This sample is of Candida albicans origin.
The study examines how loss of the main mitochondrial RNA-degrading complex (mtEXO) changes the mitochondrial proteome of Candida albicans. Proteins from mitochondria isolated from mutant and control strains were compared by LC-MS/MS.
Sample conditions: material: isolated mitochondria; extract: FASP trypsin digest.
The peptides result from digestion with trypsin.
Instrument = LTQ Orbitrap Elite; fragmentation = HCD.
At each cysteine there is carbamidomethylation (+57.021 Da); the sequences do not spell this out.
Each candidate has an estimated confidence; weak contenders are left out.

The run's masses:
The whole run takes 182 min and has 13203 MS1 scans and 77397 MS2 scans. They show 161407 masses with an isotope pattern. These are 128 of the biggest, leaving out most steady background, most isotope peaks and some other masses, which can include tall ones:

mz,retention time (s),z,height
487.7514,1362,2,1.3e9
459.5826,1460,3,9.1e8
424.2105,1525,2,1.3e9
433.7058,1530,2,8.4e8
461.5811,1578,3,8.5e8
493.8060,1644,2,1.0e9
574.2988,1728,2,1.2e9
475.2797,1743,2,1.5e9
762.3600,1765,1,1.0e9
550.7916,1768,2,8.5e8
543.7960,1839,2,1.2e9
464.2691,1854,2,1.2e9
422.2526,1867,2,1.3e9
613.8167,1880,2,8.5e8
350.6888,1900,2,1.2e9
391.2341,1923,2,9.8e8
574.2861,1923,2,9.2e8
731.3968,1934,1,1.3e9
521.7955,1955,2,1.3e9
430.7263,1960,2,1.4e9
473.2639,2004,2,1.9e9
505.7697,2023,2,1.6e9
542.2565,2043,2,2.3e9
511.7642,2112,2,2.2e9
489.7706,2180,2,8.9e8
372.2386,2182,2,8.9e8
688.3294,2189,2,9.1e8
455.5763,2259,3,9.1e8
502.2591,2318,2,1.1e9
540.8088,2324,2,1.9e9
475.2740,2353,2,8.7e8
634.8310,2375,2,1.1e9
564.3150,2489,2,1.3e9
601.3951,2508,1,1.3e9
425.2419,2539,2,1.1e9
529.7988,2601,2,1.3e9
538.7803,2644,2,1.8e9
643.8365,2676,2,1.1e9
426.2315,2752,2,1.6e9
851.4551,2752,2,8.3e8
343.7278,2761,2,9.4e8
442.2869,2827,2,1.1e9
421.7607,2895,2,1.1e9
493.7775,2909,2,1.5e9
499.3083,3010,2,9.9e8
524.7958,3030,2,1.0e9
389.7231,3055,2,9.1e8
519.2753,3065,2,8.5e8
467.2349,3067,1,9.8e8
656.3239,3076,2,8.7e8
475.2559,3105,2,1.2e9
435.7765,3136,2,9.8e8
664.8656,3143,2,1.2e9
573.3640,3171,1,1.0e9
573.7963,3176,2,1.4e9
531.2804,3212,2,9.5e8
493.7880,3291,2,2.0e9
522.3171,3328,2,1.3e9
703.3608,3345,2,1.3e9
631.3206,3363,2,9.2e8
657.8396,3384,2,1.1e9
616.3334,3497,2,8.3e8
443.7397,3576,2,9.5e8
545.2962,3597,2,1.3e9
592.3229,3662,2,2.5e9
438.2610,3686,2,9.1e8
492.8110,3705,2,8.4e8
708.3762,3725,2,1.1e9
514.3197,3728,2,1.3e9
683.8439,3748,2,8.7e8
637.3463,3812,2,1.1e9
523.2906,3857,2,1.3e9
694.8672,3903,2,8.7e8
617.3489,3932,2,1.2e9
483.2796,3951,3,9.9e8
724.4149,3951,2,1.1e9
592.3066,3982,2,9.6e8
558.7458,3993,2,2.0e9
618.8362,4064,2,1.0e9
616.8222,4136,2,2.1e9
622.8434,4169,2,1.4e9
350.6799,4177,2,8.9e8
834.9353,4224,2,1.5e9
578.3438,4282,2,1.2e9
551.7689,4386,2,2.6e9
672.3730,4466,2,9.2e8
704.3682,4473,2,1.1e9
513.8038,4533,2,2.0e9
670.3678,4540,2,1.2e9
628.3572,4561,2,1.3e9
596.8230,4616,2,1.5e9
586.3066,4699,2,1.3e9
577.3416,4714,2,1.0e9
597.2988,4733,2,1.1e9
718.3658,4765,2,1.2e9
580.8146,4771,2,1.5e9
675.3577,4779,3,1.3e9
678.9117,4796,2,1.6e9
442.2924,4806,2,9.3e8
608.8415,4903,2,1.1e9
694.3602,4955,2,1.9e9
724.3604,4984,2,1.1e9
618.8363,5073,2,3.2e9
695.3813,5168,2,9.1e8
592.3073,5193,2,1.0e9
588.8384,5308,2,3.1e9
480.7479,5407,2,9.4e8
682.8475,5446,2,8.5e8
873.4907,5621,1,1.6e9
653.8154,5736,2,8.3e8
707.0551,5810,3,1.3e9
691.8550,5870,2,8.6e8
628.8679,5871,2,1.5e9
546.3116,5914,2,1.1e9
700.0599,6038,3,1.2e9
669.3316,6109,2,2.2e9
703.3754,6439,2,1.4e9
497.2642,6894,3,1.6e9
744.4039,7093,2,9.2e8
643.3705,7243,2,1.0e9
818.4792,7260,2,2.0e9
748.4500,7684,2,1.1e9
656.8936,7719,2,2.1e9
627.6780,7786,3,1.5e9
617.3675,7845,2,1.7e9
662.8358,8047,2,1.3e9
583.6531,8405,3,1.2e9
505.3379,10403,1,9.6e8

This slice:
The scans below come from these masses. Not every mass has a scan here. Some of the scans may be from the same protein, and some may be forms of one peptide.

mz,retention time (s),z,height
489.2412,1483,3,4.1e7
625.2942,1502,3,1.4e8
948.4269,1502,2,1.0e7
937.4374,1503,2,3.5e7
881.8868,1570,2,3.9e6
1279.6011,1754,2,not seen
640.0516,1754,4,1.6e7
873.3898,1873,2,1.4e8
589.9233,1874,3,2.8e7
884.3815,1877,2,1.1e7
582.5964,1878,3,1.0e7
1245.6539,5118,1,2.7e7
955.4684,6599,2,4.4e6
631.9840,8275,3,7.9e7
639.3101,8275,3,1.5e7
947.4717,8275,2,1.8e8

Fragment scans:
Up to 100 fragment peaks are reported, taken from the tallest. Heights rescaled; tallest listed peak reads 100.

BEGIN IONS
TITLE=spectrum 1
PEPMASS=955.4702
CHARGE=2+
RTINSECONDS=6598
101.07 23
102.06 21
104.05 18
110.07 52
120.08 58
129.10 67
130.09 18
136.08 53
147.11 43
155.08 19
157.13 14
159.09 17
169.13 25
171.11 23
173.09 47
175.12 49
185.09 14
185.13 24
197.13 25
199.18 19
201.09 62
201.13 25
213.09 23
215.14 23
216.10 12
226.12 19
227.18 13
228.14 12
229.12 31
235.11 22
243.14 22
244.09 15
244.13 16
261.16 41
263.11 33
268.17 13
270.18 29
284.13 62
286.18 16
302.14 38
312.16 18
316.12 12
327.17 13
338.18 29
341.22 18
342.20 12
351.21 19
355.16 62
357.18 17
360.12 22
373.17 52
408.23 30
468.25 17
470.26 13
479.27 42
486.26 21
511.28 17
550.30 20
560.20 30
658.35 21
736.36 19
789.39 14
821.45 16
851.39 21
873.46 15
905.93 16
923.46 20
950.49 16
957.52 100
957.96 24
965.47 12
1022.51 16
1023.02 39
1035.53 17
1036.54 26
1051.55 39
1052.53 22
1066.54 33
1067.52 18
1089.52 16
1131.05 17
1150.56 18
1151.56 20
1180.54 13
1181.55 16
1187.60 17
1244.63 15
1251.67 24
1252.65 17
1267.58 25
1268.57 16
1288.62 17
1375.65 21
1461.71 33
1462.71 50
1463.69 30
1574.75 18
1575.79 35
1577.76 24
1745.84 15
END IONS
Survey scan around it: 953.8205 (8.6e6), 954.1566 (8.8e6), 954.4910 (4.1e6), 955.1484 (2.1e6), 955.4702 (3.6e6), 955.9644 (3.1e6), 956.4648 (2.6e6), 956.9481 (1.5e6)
Possible identities:
#1 VPDM(+15.99)AESITEGTLAAFNK, high
From: dihydrolipoyllysine-residue succinyltransferase (KGD2, A0A1D8PTH3)
Assigned peaks:
  147.11 y1
  261.16 y2
  408.23 y3
  479.27 y4
  550.30 y5
  821.45 y8
  950.49 y9
  1051.55 y10
  1251.67 y12
  905.93 y17^2
  197.13 b2
  312.16 b3
  129.10 y1-H2O
  130.09 y1-NH3
  244.13 y2-NH3
  1745.84 b17-H2O
  169.13 a2
  102.06 immonium E
  104.05 immonium M
  120.08 immonium F

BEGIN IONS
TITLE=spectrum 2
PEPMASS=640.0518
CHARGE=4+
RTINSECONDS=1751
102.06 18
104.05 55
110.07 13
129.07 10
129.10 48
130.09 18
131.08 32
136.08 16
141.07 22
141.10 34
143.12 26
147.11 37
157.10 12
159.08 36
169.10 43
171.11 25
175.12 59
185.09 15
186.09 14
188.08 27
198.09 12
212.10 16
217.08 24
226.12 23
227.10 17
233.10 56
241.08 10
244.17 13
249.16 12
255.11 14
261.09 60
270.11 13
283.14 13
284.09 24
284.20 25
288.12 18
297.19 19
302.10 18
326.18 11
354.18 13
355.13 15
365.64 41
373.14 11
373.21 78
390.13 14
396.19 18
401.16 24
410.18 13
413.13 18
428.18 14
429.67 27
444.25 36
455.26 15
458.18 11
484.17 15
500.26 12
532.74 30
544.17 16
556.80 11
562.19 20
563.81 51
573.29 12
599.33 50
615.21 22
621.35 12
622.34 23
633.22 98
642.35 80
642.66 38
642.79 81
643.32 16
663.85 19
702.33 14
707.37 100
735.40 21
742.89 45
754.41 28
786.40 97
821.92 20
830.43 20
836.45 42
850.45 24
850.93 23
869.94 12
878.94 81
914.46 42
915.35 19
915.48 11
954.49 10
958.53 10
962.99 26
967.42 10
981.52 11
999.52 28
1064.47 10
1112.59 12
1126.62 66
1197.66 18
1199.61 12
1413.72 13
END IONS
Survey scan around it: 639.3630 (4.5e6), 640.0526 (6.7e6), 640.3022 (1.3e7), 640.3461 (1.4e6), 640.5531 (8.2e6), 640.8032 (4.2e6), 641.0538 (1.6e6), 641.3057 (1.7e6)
Possible identities:
#1 MEEGDAPAGGASASEAPAKKEEAPEK, high
From: dihydrolipoyllysine-residue succinyltransferase (KGD2, A0A1D8PTH3)
Assigned peaks:
  147.11 y1
  373.21 y3
  444.25 y4
  573.29 y5
  702.33 y6
  830.43 y7
  958.53 y8
  1126.62 y10
  563.81 y10^2
  1197.66 y11
  599.33 y11^2
  663.85 y12^2
  1413.72 y13
  707.37 y13^2
  742.89 y14^2
  786.40 y15^2
  821.92 y16^2
  878.94 y18^2
  914.46 y19^2
  962.99 y20^2
  261.09 b2
  390.13 b3
  562.19 b5
  633.22 b6
  915.35 b10
  129.10 y1-H2O
  130.09 y1-NH3
  869.94 y18-H2O^2
  544.17 b5-H2O
  615.21 b6-H2O
  233.10 a2
  129.07 internal-AG
  131.08 internal-AS-CO
  141.07 internal-AS-H2O
  141.10 internal-AP-CO
  159.08 internal-AS
  169.10 internal-AP
  186.09 internal-AGG
  217.08 internal-SE
  226.12 internal-PAG
  227.10 internal-PE
  270.11 internal-ASE-H2O
  283.14 internal-PAGG
  284.09 internal-EGD-H2O
  288.12 internal-ASE
  297.19 internal-PAK
  302.10 internal-EGD
  354.18 internal-PAGGA
  102.06 immonium E
  104.05 immonium M

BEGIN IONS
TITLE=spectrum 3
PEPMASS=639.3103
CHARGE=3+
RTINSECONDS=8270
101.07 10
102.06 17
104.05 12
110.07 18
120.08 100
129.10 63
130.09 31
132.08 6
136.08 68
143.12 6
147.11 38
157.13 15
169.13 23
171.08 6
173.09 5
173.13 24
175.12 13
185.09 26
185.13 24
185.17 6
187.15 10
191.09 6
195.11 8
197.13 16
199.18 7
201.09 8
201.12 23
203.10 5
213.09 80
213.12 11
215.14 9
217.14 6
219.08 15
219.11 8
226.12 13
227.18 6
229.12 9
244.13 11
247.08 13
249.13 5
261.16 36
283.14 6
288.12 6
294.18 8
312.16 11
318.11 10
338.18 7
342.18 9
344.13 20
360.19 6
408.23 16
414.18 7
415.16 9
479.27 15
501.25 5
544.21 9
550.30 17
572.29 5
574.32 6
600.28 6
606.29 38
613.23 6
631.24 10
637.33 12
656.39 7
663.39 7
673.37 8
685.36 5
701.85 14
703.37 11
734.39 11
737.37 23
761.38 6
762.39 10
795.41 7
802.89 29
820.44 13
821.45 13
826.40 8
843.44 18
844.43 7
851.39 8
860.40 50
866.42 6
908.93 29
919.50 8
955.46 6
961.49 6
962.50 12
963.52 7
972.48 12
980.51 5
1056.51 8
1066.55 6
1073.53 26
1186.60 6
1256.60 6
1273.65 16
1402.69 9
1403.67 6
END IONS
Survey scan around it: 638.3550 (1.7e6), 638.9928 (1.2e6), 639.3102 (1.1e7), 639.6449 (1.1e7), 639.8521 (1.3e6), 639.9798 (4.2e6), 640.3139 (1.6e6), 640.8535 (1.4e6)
Compared with scan 1, this peptide measures about 5.98 Da heavier. Recurring here: scan 1's b2, b3, y1, y2, y3, y4, y5 and y8. Shifted by that mass, divided by the ion's charge: that scan's y17^2 to 908.93.
Possible identities:
#1 VPDMAESITEGTLAAFNK plus a sodium ion in place of a proton (+21.982 Da), site not determined, fairly high
From: dihydrolipoyllysine-residue succinyltransferase (KGD2, A0A1D8PTH3)
Assigned peaks:
  147.11 y1
  261.16 y2
  408.23 y3
  479.27 y4
  550.30 y5
  663.39 y6
  821.45 y8
  972.48 y9
  1073.53 y10
  1273.65 y12
  637.33 y12^2
  1402.69 y13
  701.85 y13^2
  737.37 y14^2
  802.89 y15^2
  860.40 y16^2
  908.93 y17^2
  606.29 y17^3
  197.13 b2
  312.16 b3
  129.10 y1-H2O
  130.09 y1-NH3
  244.13 y2-NH3
  955.46 y9-NH3
  1056.51 y10-NH3
  851.39 y16-H2O^2
  169.13 a2
  157.13 internal-LA-CO
  173.09 internal-AE-CO
  173.13 internal-SI-CO
  185.09 internal-PD-CO
  185.13 internal-LA
  187.15 internal-IT-CO
  201.09 internal-AE
  201.12 internal-SI
  213.09 internal-PD
  215.14 internal-IT
  219.08 internal-DM-CO
  219.11 internal-AF
  247.08 internal-DM
  288.12 internal-AES
  318.11 internal-DMA
  344.13 internal-PDM
  415.16 internal-PDMA
  544.21 internal-PDMAE
  102.06 immonium E
  104.05 immonium M
  120.08 immonium F

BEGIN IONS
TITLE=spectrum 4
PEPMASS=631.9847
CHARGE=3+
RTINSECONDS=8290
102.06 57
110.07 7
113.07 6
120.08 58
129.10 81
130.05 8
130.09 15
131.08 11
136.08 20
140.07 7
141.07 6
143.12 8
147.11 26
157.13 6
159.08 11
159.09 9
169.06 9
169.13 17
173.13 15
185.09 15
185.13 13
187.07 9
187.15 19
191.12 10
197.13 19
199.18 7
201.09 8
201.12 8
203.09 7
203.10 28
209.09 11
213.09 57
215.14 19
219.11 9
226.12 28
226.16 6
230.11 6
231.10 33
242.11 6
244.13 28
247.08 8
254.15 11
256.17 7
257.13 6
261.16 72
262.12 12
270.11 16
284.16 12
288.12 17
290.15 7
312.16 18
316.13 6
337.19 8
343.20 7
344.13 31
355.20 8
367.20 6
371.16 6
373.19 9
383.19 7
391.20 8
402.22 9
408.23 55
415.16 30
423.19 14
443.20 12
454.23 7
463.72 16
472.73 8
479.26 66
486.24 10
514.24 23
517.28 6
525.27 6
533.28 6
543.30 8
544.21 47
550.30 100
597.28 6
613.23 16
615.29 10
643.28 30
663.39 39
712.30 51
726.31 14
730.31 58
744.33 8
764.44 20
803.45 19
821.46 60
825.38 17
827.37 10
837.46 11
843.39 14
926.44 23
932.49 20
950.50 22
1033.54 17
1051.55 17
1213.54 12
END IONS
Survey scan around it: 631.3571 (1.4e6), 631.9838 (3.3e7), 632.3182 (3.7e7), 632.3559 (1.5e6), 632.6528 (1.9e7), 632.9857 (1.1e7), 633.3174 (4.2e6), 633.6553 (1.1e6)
Against scan 1, this peptide measures about 15.99 Da lighter. Shared peaks include that scan's y1, y2, y3, y4, y5, y8, y9 and y10.
Possible identities:
#1 VPDMAESITEGTLAAFNK, high
From: dihydrolipoyllysine-residue succinyltransferase (KGD2, A0A1D8PTH3)
Assigned peaks:
  147.11 y1
  261.16 y2
  131.08 y2^2
  408.23 y3
  479.26 y4
  550.30 y5
  663.39 y6
  764.44 y7
  821.46 y8
  950.50 y9
  1051.55 y10
  197.13 b2
  312.16 b3
  443.20 b4
  514.24 b5
  643.28 b6
  730.31 b7
  843.39 b8
  129.10 y1-H2O
  130.09 y1-NH3
  244.13 y2-NH3
  391.20 y3-NH3
  533.28 y5-NH3
  803.45 y8-H2O
  402.22 y8-H2O^2
  932.49 y9-H2O
  1033.54 y10-H2O
  517.28 y10-H2O^2
  712.30 b7-H2O
  825.38 b8-H2O
  926.44 b9-H2O
  1213.54 b12-H2O
  169.13 a2
  284.16 a3
  486.24 a5
  615.29 a6
  141.07 internal-GT-H2O
  157.13 internal-LA-CO
  159.08 internal-GT
  169.06 internal-EG-H2O
  173.13 internal-SI-CO
  185.09 internal-PD-CO
  185.13 internal-LA
  187.07 internal-EG
  187.15 internal-IT-CO
  191.12 internal-AF-CO
  201.09 internal-AE
  201.12 internal-SI
  203.09 internal-MA
  203.10 internal-TE-CO
  213.09 internal-PD
  215.14 internal-IT
  219.11 internal-AF
  231.10 internal-TE
  247.08 internal-DM
  256.17 internal-LAA
  262.12 internal-FN
  270.11 internal-AES-H2O
  288.12 internal-AES
  290.15 internal-AAF
  343.20 internal-GTLA
  344.13 internal-PDM
  415.16 internal-PDMA
  544.21 internal-PDMAE
  102.06 immonium E
  120.08 immonium F

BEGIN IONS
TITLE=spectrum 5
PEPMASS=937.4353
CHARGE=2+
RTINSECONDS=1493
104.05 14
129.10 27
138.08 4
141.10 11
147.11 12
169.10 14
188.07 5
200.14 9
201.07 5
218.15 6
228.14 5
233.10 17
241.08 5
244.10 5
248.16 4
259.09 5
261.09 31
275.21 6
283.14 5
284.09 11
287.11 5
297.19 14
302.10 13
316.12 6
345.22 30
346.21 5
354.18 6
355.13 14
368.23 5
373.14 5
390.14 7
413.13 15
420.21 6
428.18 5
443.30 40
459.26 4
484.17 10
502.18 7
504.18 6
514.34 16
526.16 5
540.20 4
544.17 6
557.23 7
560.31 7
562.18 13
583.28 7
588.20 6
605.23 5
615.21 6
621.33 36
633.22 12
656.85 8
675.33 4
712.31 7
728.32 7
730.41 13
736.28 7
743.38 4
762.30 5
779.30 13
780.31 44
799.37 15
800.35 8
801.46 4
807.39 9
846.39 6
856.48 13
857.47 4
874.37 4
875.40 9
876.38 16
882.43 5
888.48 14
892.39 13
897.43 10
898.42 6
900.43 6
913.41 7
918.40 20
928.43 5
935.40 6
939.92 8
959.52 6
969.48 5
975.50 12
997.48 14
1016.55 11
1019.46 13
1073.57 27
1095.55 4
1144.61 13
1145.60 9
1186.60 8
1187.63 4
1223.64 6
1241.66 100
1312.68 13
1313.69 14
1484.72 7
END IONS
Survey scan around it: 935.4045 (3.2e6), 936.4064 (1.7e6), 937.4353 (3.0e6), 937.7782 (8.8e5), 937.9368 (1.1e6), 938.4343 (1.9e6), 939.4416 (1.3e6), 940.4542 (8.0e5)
Relative to scan 2, the neutral mass is about 683.32 Da lighter. Recurring here: that scan's b2, b3, b5, b6 and y1. Moved by the same mass, divided by the ion's charge: that scan's y8 to 275.21 (y2 here), y10 to 443.30 (y4 here), y11 to 514.34 (y5 here), y13 to 730.41 (y7 here), y20^2 to 621.33 (y14^2 here).
Possible identities:
#1 MEEGDAPAGGASASEAPAKK, high
From: dihydrolipoyllysine-residue succinyltransferase (KGD2, A0A1D8PTH3)
Assigned peaks:
  147.11 y1
  275.21 y2
  443.30 y4
  514.34 y5
  730.41 y7
  801.46 y8
  888.48 y9
  959.52 y10
  1016.55 y11
  1073.57 y12
  1144.61 y13
  1241.66 y14
  621.33 y14^2
  1312.68 y15
  656.85 y15^2
  807.39 y18^2
  261.09 b2
  390.14 b3
  562.18 b5
  633.22 b6
  129.10 y1-H2O
  1223.64 y14-H2O
  544.17 b5-H2O
  615.21 b6-H2O
  233.10 a2
  605.23 a6
  928.43 precursor-H2O^2
  141.10 internal-AP-CO
  169.10 internal-AP
  200.14 internal-AK
  241.08 internal-EE-H2O
  244.10 internal-GDA
  259.09 internal-EE
  283.14 internal-PAGG
  284.09 internal-EGD-H2O
  297.19 internal-PAK
  302.10 internal-EGD
  316.12 internal-EEG
  354.18 internal-PAGGA
  368.23 internal-APAK
  373.14 internal-EGDA
  104.05 immonium M
  1313.69 y15 isotope

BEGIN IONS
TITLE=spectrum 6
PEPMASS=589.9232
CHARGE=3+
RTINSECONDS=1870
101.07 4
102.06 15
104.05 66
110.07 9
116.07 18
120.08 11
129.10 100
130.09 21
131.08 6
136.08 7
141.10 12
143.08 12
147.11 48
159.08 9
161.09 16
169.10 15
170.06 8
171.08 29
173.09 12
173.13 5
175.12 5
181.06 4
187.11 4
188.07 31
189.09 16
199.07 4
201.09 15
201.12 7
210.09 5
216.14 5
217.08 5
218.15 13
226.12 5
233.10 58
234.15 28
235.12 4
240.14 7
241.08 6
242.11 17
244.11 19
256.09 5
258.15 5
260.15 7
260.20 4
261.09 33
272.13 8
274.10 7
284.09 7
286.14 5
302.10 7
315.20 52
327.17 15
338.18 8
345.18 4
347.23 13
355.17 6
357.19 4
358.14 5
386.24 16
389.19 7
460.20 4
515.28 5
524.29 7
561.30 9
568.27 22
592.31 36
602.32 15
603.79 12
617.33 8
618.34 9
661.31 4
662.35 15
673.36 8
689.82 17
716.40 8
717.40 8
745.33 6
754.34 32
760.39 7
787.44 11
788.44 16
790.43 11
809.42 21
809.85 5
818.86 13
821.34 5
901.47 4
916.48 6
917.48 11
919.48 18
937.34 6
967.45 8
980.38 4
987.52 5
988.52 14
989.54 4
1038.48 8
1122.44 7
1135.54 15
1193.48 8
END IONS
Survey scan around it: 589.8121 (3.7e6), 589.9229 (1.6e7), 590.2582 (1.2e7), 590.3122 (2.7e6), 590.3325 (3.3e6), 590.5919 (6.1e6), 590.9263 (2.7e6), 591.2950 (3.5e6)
Possible identities: no confident match

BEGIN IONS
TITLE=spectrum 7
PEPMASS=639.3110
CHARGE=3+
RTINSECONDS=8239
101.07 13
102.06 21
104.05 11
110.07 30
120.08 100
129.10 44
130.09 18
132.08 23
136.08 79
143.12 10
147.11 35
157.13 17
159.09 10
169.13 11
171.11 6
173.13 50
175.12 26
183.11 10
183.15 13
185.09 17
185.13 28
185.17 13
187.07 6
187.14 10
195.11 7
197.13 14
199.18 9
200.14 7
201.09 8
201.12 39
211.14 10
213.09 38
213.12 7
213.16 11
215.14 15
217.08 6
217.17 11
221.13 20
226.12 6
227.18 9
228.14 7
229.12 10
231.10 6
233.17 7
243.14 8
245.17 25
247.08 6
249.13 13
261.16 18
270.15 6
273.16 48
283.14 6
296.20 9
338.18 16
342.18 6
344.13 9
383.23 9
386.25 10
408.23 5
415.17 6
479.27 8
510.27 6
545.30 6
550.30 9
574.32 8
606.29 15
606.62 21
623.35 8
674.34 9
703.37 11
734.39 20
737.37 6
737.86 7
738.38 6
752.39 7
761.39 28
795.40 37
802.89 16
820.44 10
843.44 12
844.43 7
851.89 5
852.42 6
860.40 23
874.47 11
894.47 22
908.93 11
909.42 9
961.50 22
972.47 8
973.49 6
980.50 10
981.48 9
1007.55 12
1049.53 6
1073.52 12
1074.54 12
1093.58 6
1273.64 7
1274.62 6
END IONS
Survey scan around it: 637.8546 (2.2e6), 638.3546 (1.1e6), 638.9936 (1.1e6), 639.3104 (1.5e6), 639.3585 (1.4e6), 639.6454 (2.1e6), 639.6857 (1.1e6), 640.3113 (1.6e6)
The same precursor as scan 3. Recurring here: scan 3's y9, y10, y12, y14^2, y15^2, y16^2, y17^2 and y17^3.
Possible identities:
#1 VPDMAESITEGTLAAFNK plus a sodium ion in place of a proton (+21.982 Da), site not determined, fairly high
From: dihydrolipoyllysine-residue succinyltransferase (KGD2, A0A1D8PTH3)
Assigned peaks:
  147.11 y1
  261.16 y2
  408.23 y3
  479.27 y4
  550.30 y5
  972.47 y9
  1073.52 y10
  1273.64 y12
  737.37 y14^2
  802.89 y15^2
  860.40 y16^2
  908.93 y17^2
  606.29 y17^3
  197.13 b2
  129.10 y1-H2O
  130.09 y1-NH3
  851.89 y16-NH3^2
  169.13 a2
  344.13 internal-PDM
  415.17 internal-PDMA
  102.06 immonium E
  104.05 immonium M
  120.08 immonium F
  606.62 y17^3 isotope
  737.86 y14^2 isotope

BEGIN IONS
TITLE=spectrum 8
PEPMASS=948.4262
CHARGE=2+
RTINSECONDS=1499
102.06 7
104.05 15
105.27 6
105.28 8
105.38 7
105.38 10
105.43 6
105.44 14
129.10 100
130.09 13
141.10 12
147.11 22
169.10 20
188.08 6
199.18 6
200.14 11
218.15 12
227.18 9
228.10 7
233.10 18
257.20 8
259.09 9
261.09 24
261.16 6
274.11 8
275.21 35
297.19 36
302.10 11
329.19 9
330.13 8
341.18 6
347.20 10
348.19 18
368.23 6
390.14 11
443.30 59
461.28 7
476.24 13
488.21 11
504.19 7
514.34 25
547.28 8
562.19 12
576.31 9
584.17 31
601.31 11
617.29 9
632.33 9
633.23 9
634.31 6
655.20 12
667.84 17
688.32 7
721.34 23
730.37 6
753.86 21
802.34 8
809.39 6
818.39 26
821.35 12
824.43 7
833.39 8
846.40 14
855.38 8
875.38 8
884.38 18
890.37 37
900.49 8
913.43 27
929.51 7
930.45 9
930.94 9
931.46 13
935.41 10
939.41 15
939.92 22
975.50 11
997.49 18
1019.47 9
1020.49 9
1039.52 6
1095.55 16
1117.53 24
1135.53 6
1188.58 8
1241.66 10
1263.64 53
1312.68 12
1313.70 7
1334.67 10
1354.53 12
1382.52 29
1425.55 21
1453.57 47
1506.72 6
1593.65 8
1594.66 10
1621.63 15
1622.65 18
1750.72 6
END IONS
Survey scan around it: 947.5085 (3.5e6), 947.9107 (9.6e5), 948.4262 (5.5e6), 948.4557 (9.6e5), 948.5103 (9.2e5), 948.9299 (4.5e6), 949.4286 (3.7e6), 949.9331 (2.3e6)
Possible identities:
#1 MEEGDAPAGGASASEAPAKK with a sodium ion in place of a proton (+21.982 Da) (unlocalised), low
From: dihydrolipoyllysine-residue succinyltransferase (KGD2, A0A1D8PTH3), if the peptide is right
Assigned peaks:
  147.11 y1
  275.21 y2
  443.30 y4
  514.34 y5
  1095.55 y12
  1263.64 y14
  632.33 y14^2
  1334.67 y15
  667.84 y15^2
  1506.72 y17
  753.86 y17^2
  818.39 y18^2
  261.09 b2
  390.14 b3
  562.19 b5
  633.23 b6
  1382.52 b15
  1453.57 b16
  875.38 b19^2
  129.10 y1-H2O
  130.09 y1-NH3
  257.20 y2-H2O
  809.39 y18-H2O^2
  233.10 a2
  1354.53 a15
  939.92 precursor-NH3^2
  297.19 internal-PAK
  302.10 internal-EGD
  368.23 internal-APAK
  102.06 immonium E
  104.05 immonium M

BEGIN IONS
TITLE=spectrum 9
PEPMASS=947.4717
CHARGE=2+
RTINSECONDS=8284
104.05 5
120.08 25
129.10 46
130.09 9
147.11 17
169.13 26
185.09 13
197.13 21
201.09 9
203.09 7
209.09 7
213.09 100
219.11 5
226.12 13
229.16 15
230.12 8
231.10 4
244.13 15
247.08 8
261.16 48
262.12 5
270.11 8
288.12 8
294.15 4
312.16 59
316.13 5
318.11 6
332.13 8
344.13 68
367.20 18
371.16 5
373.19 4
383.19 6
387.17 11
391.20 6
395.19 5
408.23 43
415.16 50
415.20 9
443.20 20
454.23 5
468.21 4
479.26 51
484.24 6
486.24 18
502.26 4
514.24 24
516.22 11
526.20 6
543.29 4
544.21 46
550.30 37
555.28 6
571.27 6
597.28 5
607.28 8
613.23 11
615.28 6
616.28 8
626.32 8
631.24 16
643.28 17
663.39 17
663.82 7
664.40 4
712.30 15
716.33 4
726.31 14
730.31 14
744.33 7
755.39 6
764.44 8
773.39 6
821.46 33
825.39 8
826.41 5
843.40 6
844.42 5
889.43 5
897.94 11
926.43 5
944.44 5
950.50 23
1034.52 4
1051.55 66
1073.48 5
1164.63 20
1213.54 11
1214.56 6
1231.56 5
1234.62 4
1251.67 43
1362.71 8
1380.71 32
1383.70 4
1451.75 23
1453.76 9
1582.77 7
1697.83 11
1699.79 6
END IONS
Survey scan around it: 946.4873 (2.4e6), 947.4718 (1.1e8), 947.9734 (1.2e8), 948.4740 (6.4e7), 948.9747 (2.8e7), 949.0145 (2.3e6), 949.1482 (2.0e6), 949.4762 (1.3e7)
Same neutral mass as scan 4, in a different charge state and at about the same time. Recurring here: scan 4's y3, y4, y5, y6, y7, y8, y9 and y10.
Possible identities:
#1 VPDMAESITEGTLAAFNK, high
From: dihydrolipoyllysine-residue succinyltransferase (KGD2, A0A1D8PTH3)
Assigned peaks:
  147.11 y1
  261.16 y2
  408.23 y3
  479.26 y4
  550.30 y5
  663.39 y6
  764.44 y7
  821.46 y8
  950.50 y9
  1051.55 y10
  1164.63 y11
  1251.67 y12
  1380.71 y13
  1451.75 y14
  1582.77 y15
  1697.83 y16
  897.94 y17^2
  197.13 b2
  312.16 b3
  443.20 b4
  514.24 b5
  643.28 b6
  730.31 b7
  843.40 b8
  944.44 b9
  1073.48 b10
  1231.56 b12
  129.10 y1-H2O
  130.09 y1-NH3
  244.13 y2-NH3
  391.20 y3-NH3
  1034.52 y10-NH3
  1362.71 y13-H2O
  889.43 y17-NH3^2
  294.15 b3-H2O
  712.30 b7-H2O
  825.39 b8-H2O
  926.43 b9-H2O
  1213.54 b12-H2O
  169.13 a2
  415.20 a4
  486.24 a5
  615.28 a6
  185.09 internal-PD-CO
  201.09 internal-AE
  203.09 internal-MA
  213.09 internal-PD
  219.11 internal-AF
  231.10 internal-TE
  247.08 internal-DM
  262.12 internal-FN
  270.11 internal-AES-H2O
  288.12 internal-AES
  318.11 internal-DMA
  332.13 internal-MAE
  344.13 internal-PDM
  544.21 internal-PDMAE
  631.24 internal-PDMAES
  104.05 immonium M
  120.08 immonium F

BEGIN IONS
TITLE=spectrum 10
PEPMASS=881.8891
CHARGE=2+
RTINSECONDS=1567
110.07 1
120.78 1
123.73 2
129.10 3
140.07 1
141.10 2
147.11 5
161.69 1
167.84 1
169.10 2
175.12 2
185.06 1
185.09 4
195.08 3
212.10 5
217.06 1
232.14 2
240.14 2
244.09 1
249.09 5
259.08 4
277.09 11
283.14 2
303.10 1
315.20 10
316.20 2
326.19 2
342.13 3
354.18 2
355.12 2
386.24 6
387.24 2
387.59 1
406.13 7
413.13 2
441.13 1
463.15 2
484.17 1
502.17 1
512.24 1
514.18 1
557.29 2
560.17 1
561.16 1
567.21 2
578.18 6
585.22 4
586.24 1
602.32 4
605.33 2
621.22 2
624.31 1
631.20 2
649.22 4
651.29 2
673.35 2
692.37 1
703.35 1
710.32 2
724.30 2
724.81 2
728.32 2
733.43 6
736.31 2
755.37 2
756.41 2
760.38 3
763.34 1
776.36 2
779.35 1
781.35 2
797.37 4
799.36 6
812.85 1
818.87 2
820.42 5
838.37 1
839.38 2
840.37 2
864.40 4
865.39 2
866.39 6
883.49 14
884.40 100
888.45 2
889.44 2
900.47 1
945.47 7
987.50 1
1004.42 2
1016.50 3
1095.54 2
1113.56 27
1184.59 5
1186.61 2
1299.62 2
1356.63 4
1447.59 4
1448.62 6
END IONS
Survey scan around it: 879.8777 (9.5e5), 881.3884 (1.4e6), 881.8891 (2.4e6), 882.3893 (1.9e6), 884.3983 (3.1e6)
Possible identities:
#1 M(+15.99)EEGDAPAGGASASEAPAK isolated at M+1, high
From: dihydrolipoyllysine-residue succinyltransferase (KGD2, A0A1D8PTH3)
Assigned peaks:
  147.11 y1
  315.20 y3
  386.24 y4
  602.32 y6
  673.35 y7
  760.38 y8
  888.45 y10
  945.47 y11
  1016.50 y12
  1113.56 y13
  557.29 y13^2
  1184.59 y14
  1299.62 y15
  1356.63 y16
  277.09 b2
  406.13 b3
  463.15 b4
  578.18 b5
  649.22 b6
  129.10 y1-H2O
  1095.54 y13-H2O
  799.36 y18-NH3^2
  259.08 b2-H2O
  342.13 b3-CH4SO
  514.18 b5-CH4SO
  560.17 b5-H2O
  585.22 b6-CH4SO
  631.20 b6-H2O
  249.09 a2
  621.22 a6
  240.14 internal-APA
  244.09 internal-GDA
  283.14 internal-PAGG
  354.18 internal-PAGGA

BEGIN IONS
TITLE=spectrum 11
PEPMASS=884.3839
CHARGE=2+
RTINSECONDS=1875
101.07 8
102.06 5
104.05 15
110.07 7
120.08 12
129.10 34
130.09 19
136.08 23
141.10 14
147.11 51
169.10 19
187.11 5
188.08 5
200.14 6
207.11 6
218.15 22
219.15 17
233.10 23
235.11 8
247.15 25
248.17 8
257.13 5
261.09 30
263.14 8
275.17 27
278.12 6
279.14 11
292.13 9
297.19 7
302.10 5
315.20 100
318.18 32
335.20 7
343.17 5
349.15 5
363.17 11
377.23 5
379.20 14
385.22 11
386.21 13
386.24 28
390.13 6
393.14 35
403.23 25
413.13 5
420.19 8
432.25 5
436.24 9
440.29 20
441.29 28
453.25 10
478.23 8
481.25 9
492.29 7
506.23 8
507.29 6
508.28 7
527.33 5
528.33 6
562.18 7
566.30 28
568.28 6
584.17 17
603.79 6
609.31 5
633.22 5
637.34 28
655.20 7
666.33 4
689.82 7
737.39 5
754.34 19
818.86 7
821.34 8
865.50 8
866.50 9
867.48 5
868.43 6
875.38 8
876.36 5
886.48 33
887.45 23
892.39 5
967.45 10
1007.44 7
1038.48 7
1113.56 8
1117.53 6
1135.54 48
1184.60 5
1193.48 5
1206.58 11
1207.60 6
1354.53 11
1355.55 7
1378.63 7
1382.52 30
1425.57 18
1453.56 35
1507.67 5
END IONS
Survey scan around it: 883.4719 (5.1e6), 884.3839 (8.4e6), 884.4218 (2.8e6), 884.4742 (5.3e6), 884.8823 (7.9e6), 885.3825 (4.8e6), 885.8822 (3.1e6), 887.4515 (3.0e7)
Compared with scan 5, the neutral mass is about 106.10 Da lighter. The peaks in common include scan 5's b2, b3, b5, b6 and y1. Shifted by that mass, divided by the ion's charge: scan 5's y12 to 967.45 (y11 here), y14 to 1135.54 (y13 here), y14^2 to 568.28 (y13^2 here), y15 to 1206.58 (y14 here), y15^2 to 603.79 (y14^2 here).
Possible identities:
#1 MEEGDAPAGGASASEAPAK with a sodium ion in place of a proton (+21.982 Da) (unlocalised), fairly high
From: dihydrolipoyllysine-residue succinyltransferase (KGD2, A0A1D8PTH3)
Assigned peaks:
  147.11 y1
  218.15 y2
  315.20 y3
  386.24 y4
  967.45 y11
  1038.48 y12
  1135.54 y13
  568.28 y13^2
  1206.58 y14
  603.79 y14^2
  1378.63 y16
  689.82 y16^2
  1507.67 y17
  754.34 y17^2
  818.86 y18^2
  261.09 b2
  390.13 b3
  562.18 b5
  633.22 b6
  1382.52 b15
  1453.56 b16
  129.10 y1-H2O
  130.09 y1-NH3
  200.14 y2-H2O
  297.19 y3-H2O
  1117.53 y13-H2O
  233.10 a2
  1354.53 a15
  1425.57 a16
  875.38 precursor-H2O^2
  257.13 internal-AGGA
  302.10 internal-EGD
  102.06 immonium E
  104.05 immonium M

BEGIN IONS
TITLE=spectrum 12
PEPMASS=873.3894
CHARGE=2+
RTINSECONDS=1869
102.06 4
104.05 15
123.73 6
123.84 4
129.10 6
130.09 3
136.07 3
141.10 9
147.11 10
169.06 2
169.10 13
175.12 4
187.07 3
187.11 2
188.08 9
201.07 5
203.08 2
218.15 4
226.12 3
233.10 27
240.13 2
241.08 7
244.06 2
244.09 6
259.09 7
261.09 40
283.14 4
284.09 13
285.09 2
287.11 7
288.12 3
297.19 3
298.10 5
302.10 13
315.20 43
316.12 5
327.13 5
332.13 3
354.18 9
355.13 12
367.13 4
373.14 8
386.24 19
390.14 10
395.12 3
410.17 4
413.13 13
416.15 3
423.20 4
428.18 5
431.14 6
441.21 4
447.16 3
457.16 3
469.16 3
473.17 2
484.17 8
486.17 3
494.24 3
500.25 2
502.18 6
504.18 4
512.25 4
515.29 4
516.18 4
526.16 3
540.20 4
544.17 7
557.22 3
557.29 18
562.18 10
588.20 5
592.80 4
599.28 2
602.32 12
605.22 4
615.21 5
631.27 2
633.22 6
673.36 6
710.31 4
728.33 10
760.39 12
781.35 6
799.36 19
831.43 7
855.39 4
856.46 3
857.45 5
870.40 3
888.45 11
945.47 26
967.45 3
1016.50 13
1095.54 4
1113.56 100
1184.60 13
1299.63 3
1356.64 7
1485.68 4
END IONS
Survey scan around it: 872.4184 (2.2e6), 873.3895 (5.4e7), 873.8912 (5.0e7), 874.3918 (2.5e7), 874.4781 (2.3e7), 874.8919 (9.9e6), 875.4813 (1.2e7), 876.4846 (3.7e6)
Relative to scan 11, the neutral mass is about 21.99 Da lighter. The peaks in common include scan 11's b2, b3, b5, b6, y1, y2, y3 and y4. Moved by the same mass, divided by the ion's charge: scan 11's y11 to 945.47, y12 to 1016.50, y13 to 1113.56, y14 to 1184.60, y14^2 to 592.80.
Possible identities:
#1 MEEGDAPAGGASASEAPAK, high
From: dihydrolipoyllysine-residue succinyltransferase (KGD2, A0A1D8PTH3)
Assigned peaks:
  147.11 y1
  218.15 y2
  315.20 y3
  386.24 y4
  515.29 y5
  602.32 y6
  673.36 y7
  760.39 y8
  831.43 y9
  888.45 y10
  945.47 y11
  1016.50 y12
  1113.56 y13
  1184.60 y14
  592.80 y14^2
  1299.63 y15
  1356.64 y16
  261.09 b2
  390.14 b3
  447.16 b4
  562.18 b5
  633.22 b6
  129.10 y1-H2O
  130.09 y1-NH3
  297.19 y3-H2O
  500.25 y12-NH3^2
  1095.54 y13-H2O
  799.36 y18-NH3^2
  544.17 b5-H2O
  615.21 b6-H2O
  233.10 a2
  605.22 a6
  141.10 internal-AP-CO
  169.06 internal-EG-H2O
  169.10 internal-AP
  187.07 internal-EG
  226.12 internal-PAG
  240.13 internal-APA
  241.08 internal-EE-H2O
  244.09 internal-GDA
  259.09 internal-EE
  283.14 internal-PAGG
  284.09 internal-EGD-H2O
  298.10 internal-EEG-H2O
  302.10 internal-EGD
  316.12 internal-EEG
  354.18 internal-PAGGA
  373.14 internal-EGDA
  431.14 internal-EEGD
  441.21 internal-PAGGAS
  102.06 immonium E
  104.05 immonium M

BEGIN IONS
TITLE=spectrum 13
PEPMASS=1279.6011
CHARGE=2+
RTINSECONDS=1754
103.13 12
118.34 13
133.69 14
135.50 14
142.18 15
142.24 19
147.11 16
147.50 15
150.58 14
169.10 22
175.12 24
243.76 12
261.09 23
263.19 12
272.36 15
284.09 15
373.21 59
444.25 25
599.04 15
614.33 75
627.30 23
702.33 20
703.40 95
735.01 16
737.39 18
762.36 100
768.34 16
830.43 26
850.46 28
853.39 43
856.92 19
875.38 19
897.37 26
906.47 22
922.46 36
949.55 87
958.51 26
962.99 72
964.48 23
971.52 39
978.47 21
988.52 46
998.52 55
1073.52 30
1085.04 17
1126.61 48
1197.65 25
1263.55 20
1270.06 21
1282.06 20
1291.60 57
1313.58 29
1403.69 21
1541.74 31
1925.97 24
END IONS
Possible identities:
#1 MEEGDAPAGGASASEAPAKKEEAPEK isolated at M+1, fairly high
From: dihydrolipoyllysine-residue succinyltransferase (KGD2, A0A1D8PTH3)
Assigned peaks:
  147.11 y1
  373.21 y3
  444.25 y4
  702.33 y6
  830.43 y7
  958.51 y8
  1126.61 y10
  1197.65 y11
  962.99 y20^2
  998.52 y21^2
  261.09 b2
  1270.06 precursor-H2O^2

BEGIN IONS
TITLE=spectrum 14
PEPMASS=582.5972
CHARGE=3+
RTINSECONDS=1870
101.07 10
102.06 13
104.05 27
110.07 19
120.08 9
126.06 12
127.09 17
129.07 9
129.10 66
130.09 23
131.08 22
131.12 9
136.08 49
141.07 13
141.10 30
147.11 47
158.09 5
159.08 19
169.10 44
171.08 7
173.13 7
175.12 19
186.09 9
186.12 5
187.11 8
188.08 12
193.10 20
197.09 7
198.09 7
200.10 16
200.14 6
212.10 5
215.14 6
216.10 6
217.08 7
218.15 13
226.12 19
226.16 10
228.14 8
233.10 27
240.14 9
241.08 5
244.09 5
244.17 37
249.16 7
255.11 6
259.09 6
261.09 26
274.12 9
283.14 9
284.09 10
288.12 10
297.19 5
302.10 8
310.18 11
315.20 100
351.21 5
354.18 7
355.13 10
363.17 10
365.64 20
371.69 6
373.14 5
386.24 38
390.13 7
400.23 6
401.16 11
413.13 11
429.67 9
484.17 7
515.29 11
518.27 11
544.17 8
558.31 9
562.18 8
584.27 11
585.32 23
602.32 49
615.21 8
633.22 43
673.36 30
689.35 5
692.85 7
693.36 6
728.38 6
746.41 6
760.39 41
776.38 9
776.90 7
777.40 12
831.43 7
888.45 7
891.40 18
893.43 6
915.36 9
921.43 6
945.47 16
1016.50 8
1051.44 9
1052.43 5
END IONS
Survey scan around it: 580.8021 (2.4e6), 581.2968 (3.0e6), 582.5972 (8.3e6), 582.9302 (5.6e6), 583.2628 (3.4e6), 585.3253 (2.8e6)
Same neutral mass as scan 12, in a different charge state and at about the same time. The peaks in common include scan 12's y5, y6, y7, y8, y9, y10, y11 and y12.
Possible identities:
#1 MEEGDAPAGGASASEAPAK, high
From: dihydrolipoyllysine-residue succinyltransferase (KGD2, A0A1D8PTH3)
Assigned peaks:
  147.11 y1
  218.15 y2
  315.20 y3
  386.24 y4
  515.29 y5
  602.32 y6
  673.36 y7
  760.39 y8
  831.43 y9
  888.45 y10
  945.47 y11
  1016.50 y12
  261.09 b2
  390.13 b3
  562.18 b5
  633.22 b6
  915.36 b10
  129.10 y1-H2O
  130.09 y1-NH3
  200.14 y2-H2O
  297.19 y3-H2O
  371.69 y8-H2O^2
  544.17 b5-H2O
  615.21 b6-H2O
  233.10 a2
  186.09 internal-AGG
  198.09 internal-GAS-H2O
  216.10 internal-GAS
  226.12 internal-PAG
  240.14 internal-APA
  244.09 internal-GDA
  283.14 internal-PAGG
  284.09 internal-EGD-H2O
  288.12 internal-ASE
  302.10 internal-EGD
  354.18 internal-PAGGA
  373.14 internal-EGDA
  102.06 immonium E
  104.05 immonium M
Apparently also in the isolation window: ICDSMGTPQR, 2+, precursor 582.76. Ions: y1 175.12, b2 274.12, y3 400.23, y5 558.31, y6 689.35, y7 776.38, y8 891.40, y9 1051.44

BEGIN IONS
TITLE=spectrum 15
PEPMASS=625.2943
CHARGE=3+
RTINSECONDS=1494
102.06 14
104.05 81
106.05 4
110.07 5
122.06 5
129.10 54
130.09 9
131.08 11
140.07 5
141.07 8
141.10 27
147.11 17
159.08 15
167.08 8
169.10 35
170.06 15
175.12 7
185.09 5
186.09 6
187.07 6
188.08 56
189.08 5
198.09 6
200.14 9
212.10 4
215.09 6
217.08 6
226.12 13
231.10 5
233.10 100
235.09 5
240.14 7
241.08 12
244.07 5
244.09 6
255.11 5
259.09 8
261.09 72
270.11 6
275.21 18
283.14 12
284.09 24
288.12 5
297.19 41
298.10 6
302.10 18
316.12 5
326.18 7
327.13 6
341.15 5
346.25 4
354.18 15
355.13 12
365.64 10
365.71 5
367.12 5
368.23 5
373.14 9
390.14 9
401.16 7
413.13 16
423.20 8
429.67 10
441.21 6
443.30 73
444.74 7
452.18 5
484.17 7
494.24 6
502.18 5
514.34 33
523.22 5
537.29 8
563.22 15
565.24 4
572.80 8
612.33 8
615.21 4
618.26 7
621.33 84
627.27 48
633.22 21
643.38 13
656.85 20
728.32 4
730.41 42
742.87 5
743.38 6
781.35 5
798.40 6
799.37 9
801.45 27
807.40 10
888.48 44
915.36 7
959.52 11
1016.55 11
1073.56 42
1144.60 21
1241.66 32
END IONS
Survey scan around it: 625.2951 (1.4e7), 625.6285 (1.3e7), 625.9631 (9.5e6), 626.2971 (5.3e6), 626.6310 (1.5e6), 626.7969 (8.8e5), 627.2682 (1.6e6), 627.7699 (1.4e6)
The same neutral mass as scan 5, in a different charge state and at about the same time. Recurring here: that scan's y10, y11, y12, y13, y14, y14^2, y15^2 and y18^2.
Possible identities:
#1 MEEGDAPAGGASASEAPAKK, high
From: dihydrolipoyllysine-residue succinyltransferase (KGD2, A0A1D8PTH3)
Assigned peaks:
  147.11 y1
  275.21 y2
  346.25 y3
  443.30 y4
  514.34 y5
  643.38 y6
  730.41 y7
  365.71 y7^2
  801.45 y8
  888.48 y9
  444.74 y9^2
  959.52 y10
  1016.55 y11
  1073.56 y12
  537.29 y12^2
  1144.60 y13
  572.80 y13^2
  1241.66 y14
  621.33 y14^2
  656.85 y15^2
  742.87 y17^2
  807.40 y18^2
  261.09 b2
  390.14 b3
  633.22 b6
  915.36 b10
  129.10 y1-H2O
  130.09 y1-NH3
  612.33 y14-H2O^2
  798.40 y18-H2O^2
  615.21 b6-H2O
  233.10 a2
  131.08 internal-AS-CO
  141.07 internal-AS-H2O
  141.10 internal-AP-CO
  159.08 internal-AS
  169.10 internal-AP
  186.09 internal-AGG
  187.07 internal-EG
  200.14 internal-AK
  217.08 internal-SE
  226.12 internal-PAG
  231.10 internal-EE-CO
  240.14 internal-APA
  241.08 internal-EE-H2O
  244.09 internal-GDA
  259.09 internal-EE
  270.11 internal-ASE-H2O
  283.14 internal-PAGG
  284.09 internal-EGD-H2O
  288.12 internal-ASE
  297.19 internal-PAK
  298.10 internal-EEG-H2O
  302.10 internal-EGD
  316.12 internal-EEG
  341.15 internal-GDAP
  354.18 internal-PAGGA
  368.23 internal-APAK
  373.14 internal-EGDA
  441.21 internal-PAGGAS
  102.06 immonium E
  104.05 immonium M
  743.38 y17^2 isotope

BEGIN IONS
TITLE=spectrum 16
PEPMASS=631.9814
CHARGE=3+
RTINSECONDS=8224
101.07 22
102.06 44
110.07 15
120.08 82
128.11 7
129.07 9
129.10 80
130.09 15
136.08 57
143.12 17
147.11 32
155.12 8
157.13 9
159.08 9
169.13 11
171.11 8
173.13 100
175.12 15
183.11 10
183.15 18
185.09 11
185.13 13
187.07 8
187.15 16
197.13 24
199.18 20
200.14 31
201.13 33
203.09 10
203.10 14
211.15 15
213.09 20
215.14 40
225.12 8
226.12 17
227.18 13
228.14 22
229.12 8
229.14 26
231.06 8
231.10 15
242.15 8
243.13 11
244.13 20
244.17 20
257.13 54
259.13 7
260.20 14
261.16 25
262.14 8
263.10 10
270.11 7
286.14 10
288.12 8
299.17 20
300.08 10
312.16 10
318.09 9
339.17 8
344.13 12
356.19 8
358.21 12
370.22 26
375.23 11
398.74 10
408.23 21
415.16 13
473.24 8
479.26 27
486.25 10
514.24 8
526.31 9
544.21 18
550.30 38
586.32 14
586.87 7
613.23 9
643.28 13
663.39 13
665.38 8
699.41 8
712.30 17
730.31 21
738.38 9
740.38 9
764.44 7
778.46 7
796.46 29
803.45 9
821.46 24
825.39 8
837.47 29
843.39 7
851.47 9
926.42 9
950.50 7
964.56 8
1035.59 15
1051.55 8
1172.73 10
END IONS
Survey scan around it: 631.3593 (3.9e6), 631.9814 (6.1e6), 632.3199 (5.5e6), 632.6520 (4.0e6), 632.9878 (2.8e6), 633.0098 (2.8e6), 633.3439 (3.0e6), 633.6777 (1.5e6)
The same neutral mass as scan 9, in a different charge state. Shared peaks include scan 9's y3, y4, y5, y6, y7, y8, y9 and y10.
Possible identities:
#1 VPDMAESITEGTLAAFNK, high
From: dihydrolipoyllysine-residue succinyltransferase (KGD2, A0A1D8PTH3)
Assigned peaks:
  147.11 y1
  261.16 y2
  408.23 y3
  479.26 y4
  550.30 y5
  663.39 y6
  764.44 y7
  821.46 y8
  950.50 y9
  1051.55 y10
  197.13 b2
  312.16 b3
  514.24 b5
  643.28 b6
  730.31 b7
  843.39 b8
  129.10 y1-H2O
  130.09 y1-NH3
  244.13 y2-NH3
  803.45 y8-H2O
  712.30 b7-H2O
  825.39 b8-H2O
  169.13 a2
  344.13 internal-PDM
  544.21 internal-PDMAE
  102.06 immonium E
  120.08 immonium F
Apparently also in the isolation window: SIDDSLSPLAILHGINPK, 3+, precursor 630.69. Ions: b2 201.13, y2 244.17, y3 358.21, y6 665.38, y7 778.46, y11 1172.73

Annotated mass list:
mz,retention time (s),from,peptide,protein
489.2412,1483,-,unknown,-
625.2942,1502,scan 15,MEEGDAPAGGASASEAPAKK,KGD2
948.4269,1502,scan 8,MEEGDAPAGGASASEAPAKK with a sodium ion in place of a proton (+21.982 Da); the site is not settled (only a guess),"KGD2, if the peptide is right"
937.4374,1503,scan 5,MEEGDAPAGGASASEAPAKK,KGD2
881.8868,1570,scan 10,M(+15.99)EEGDAPAGGASASEAPAK isolated at M+1,KGD2
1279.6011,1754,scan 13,MEEGDAPAGGASASEAPAKKEEAPEK isolated at M+1,KGD2
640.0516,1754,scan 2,MEEGDAPAGGASASEAPAKKEEAPEK,KGD2
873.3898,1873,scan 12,MEEGDAPAGGASASEAPAK,KGD2
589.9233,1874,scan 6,unknown,-
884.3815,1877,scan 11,MEEGDAPAGGASASEAPAK with a sodium ion in place of a proton (+21.982 Da); the site is not settled,KGD2
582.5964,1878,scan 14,MEEGDAPAGGASASEAPAK,KGD2
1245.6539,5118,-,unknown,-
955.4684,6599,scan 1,VPDM(+15.99)AESITEGTLAAFNK,KGD2
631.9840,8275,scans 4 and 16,VPDMAESITEGTLAAFNK,KGD2
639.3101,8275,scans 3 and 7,VPDMAESITEGTLAAFNK + a sodium ion in place of a proton (+21.982 Da) (site open),KGD2
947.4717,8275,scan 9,VPDMAESITEGTLAAFNK,KGD2

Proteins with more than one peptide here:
- Scans 1, 2, 3, 4, 5, 7, 9, 10, 11, 12, 13, 14, 15 and 16: 4 peptides of dihydrolipoyllysine-residue succinyltransferase (KGD2, A0A1D8PTH3). These scans cover residues 63-80 and 132-157 of its 441 residues. Scan 8 may belong here too.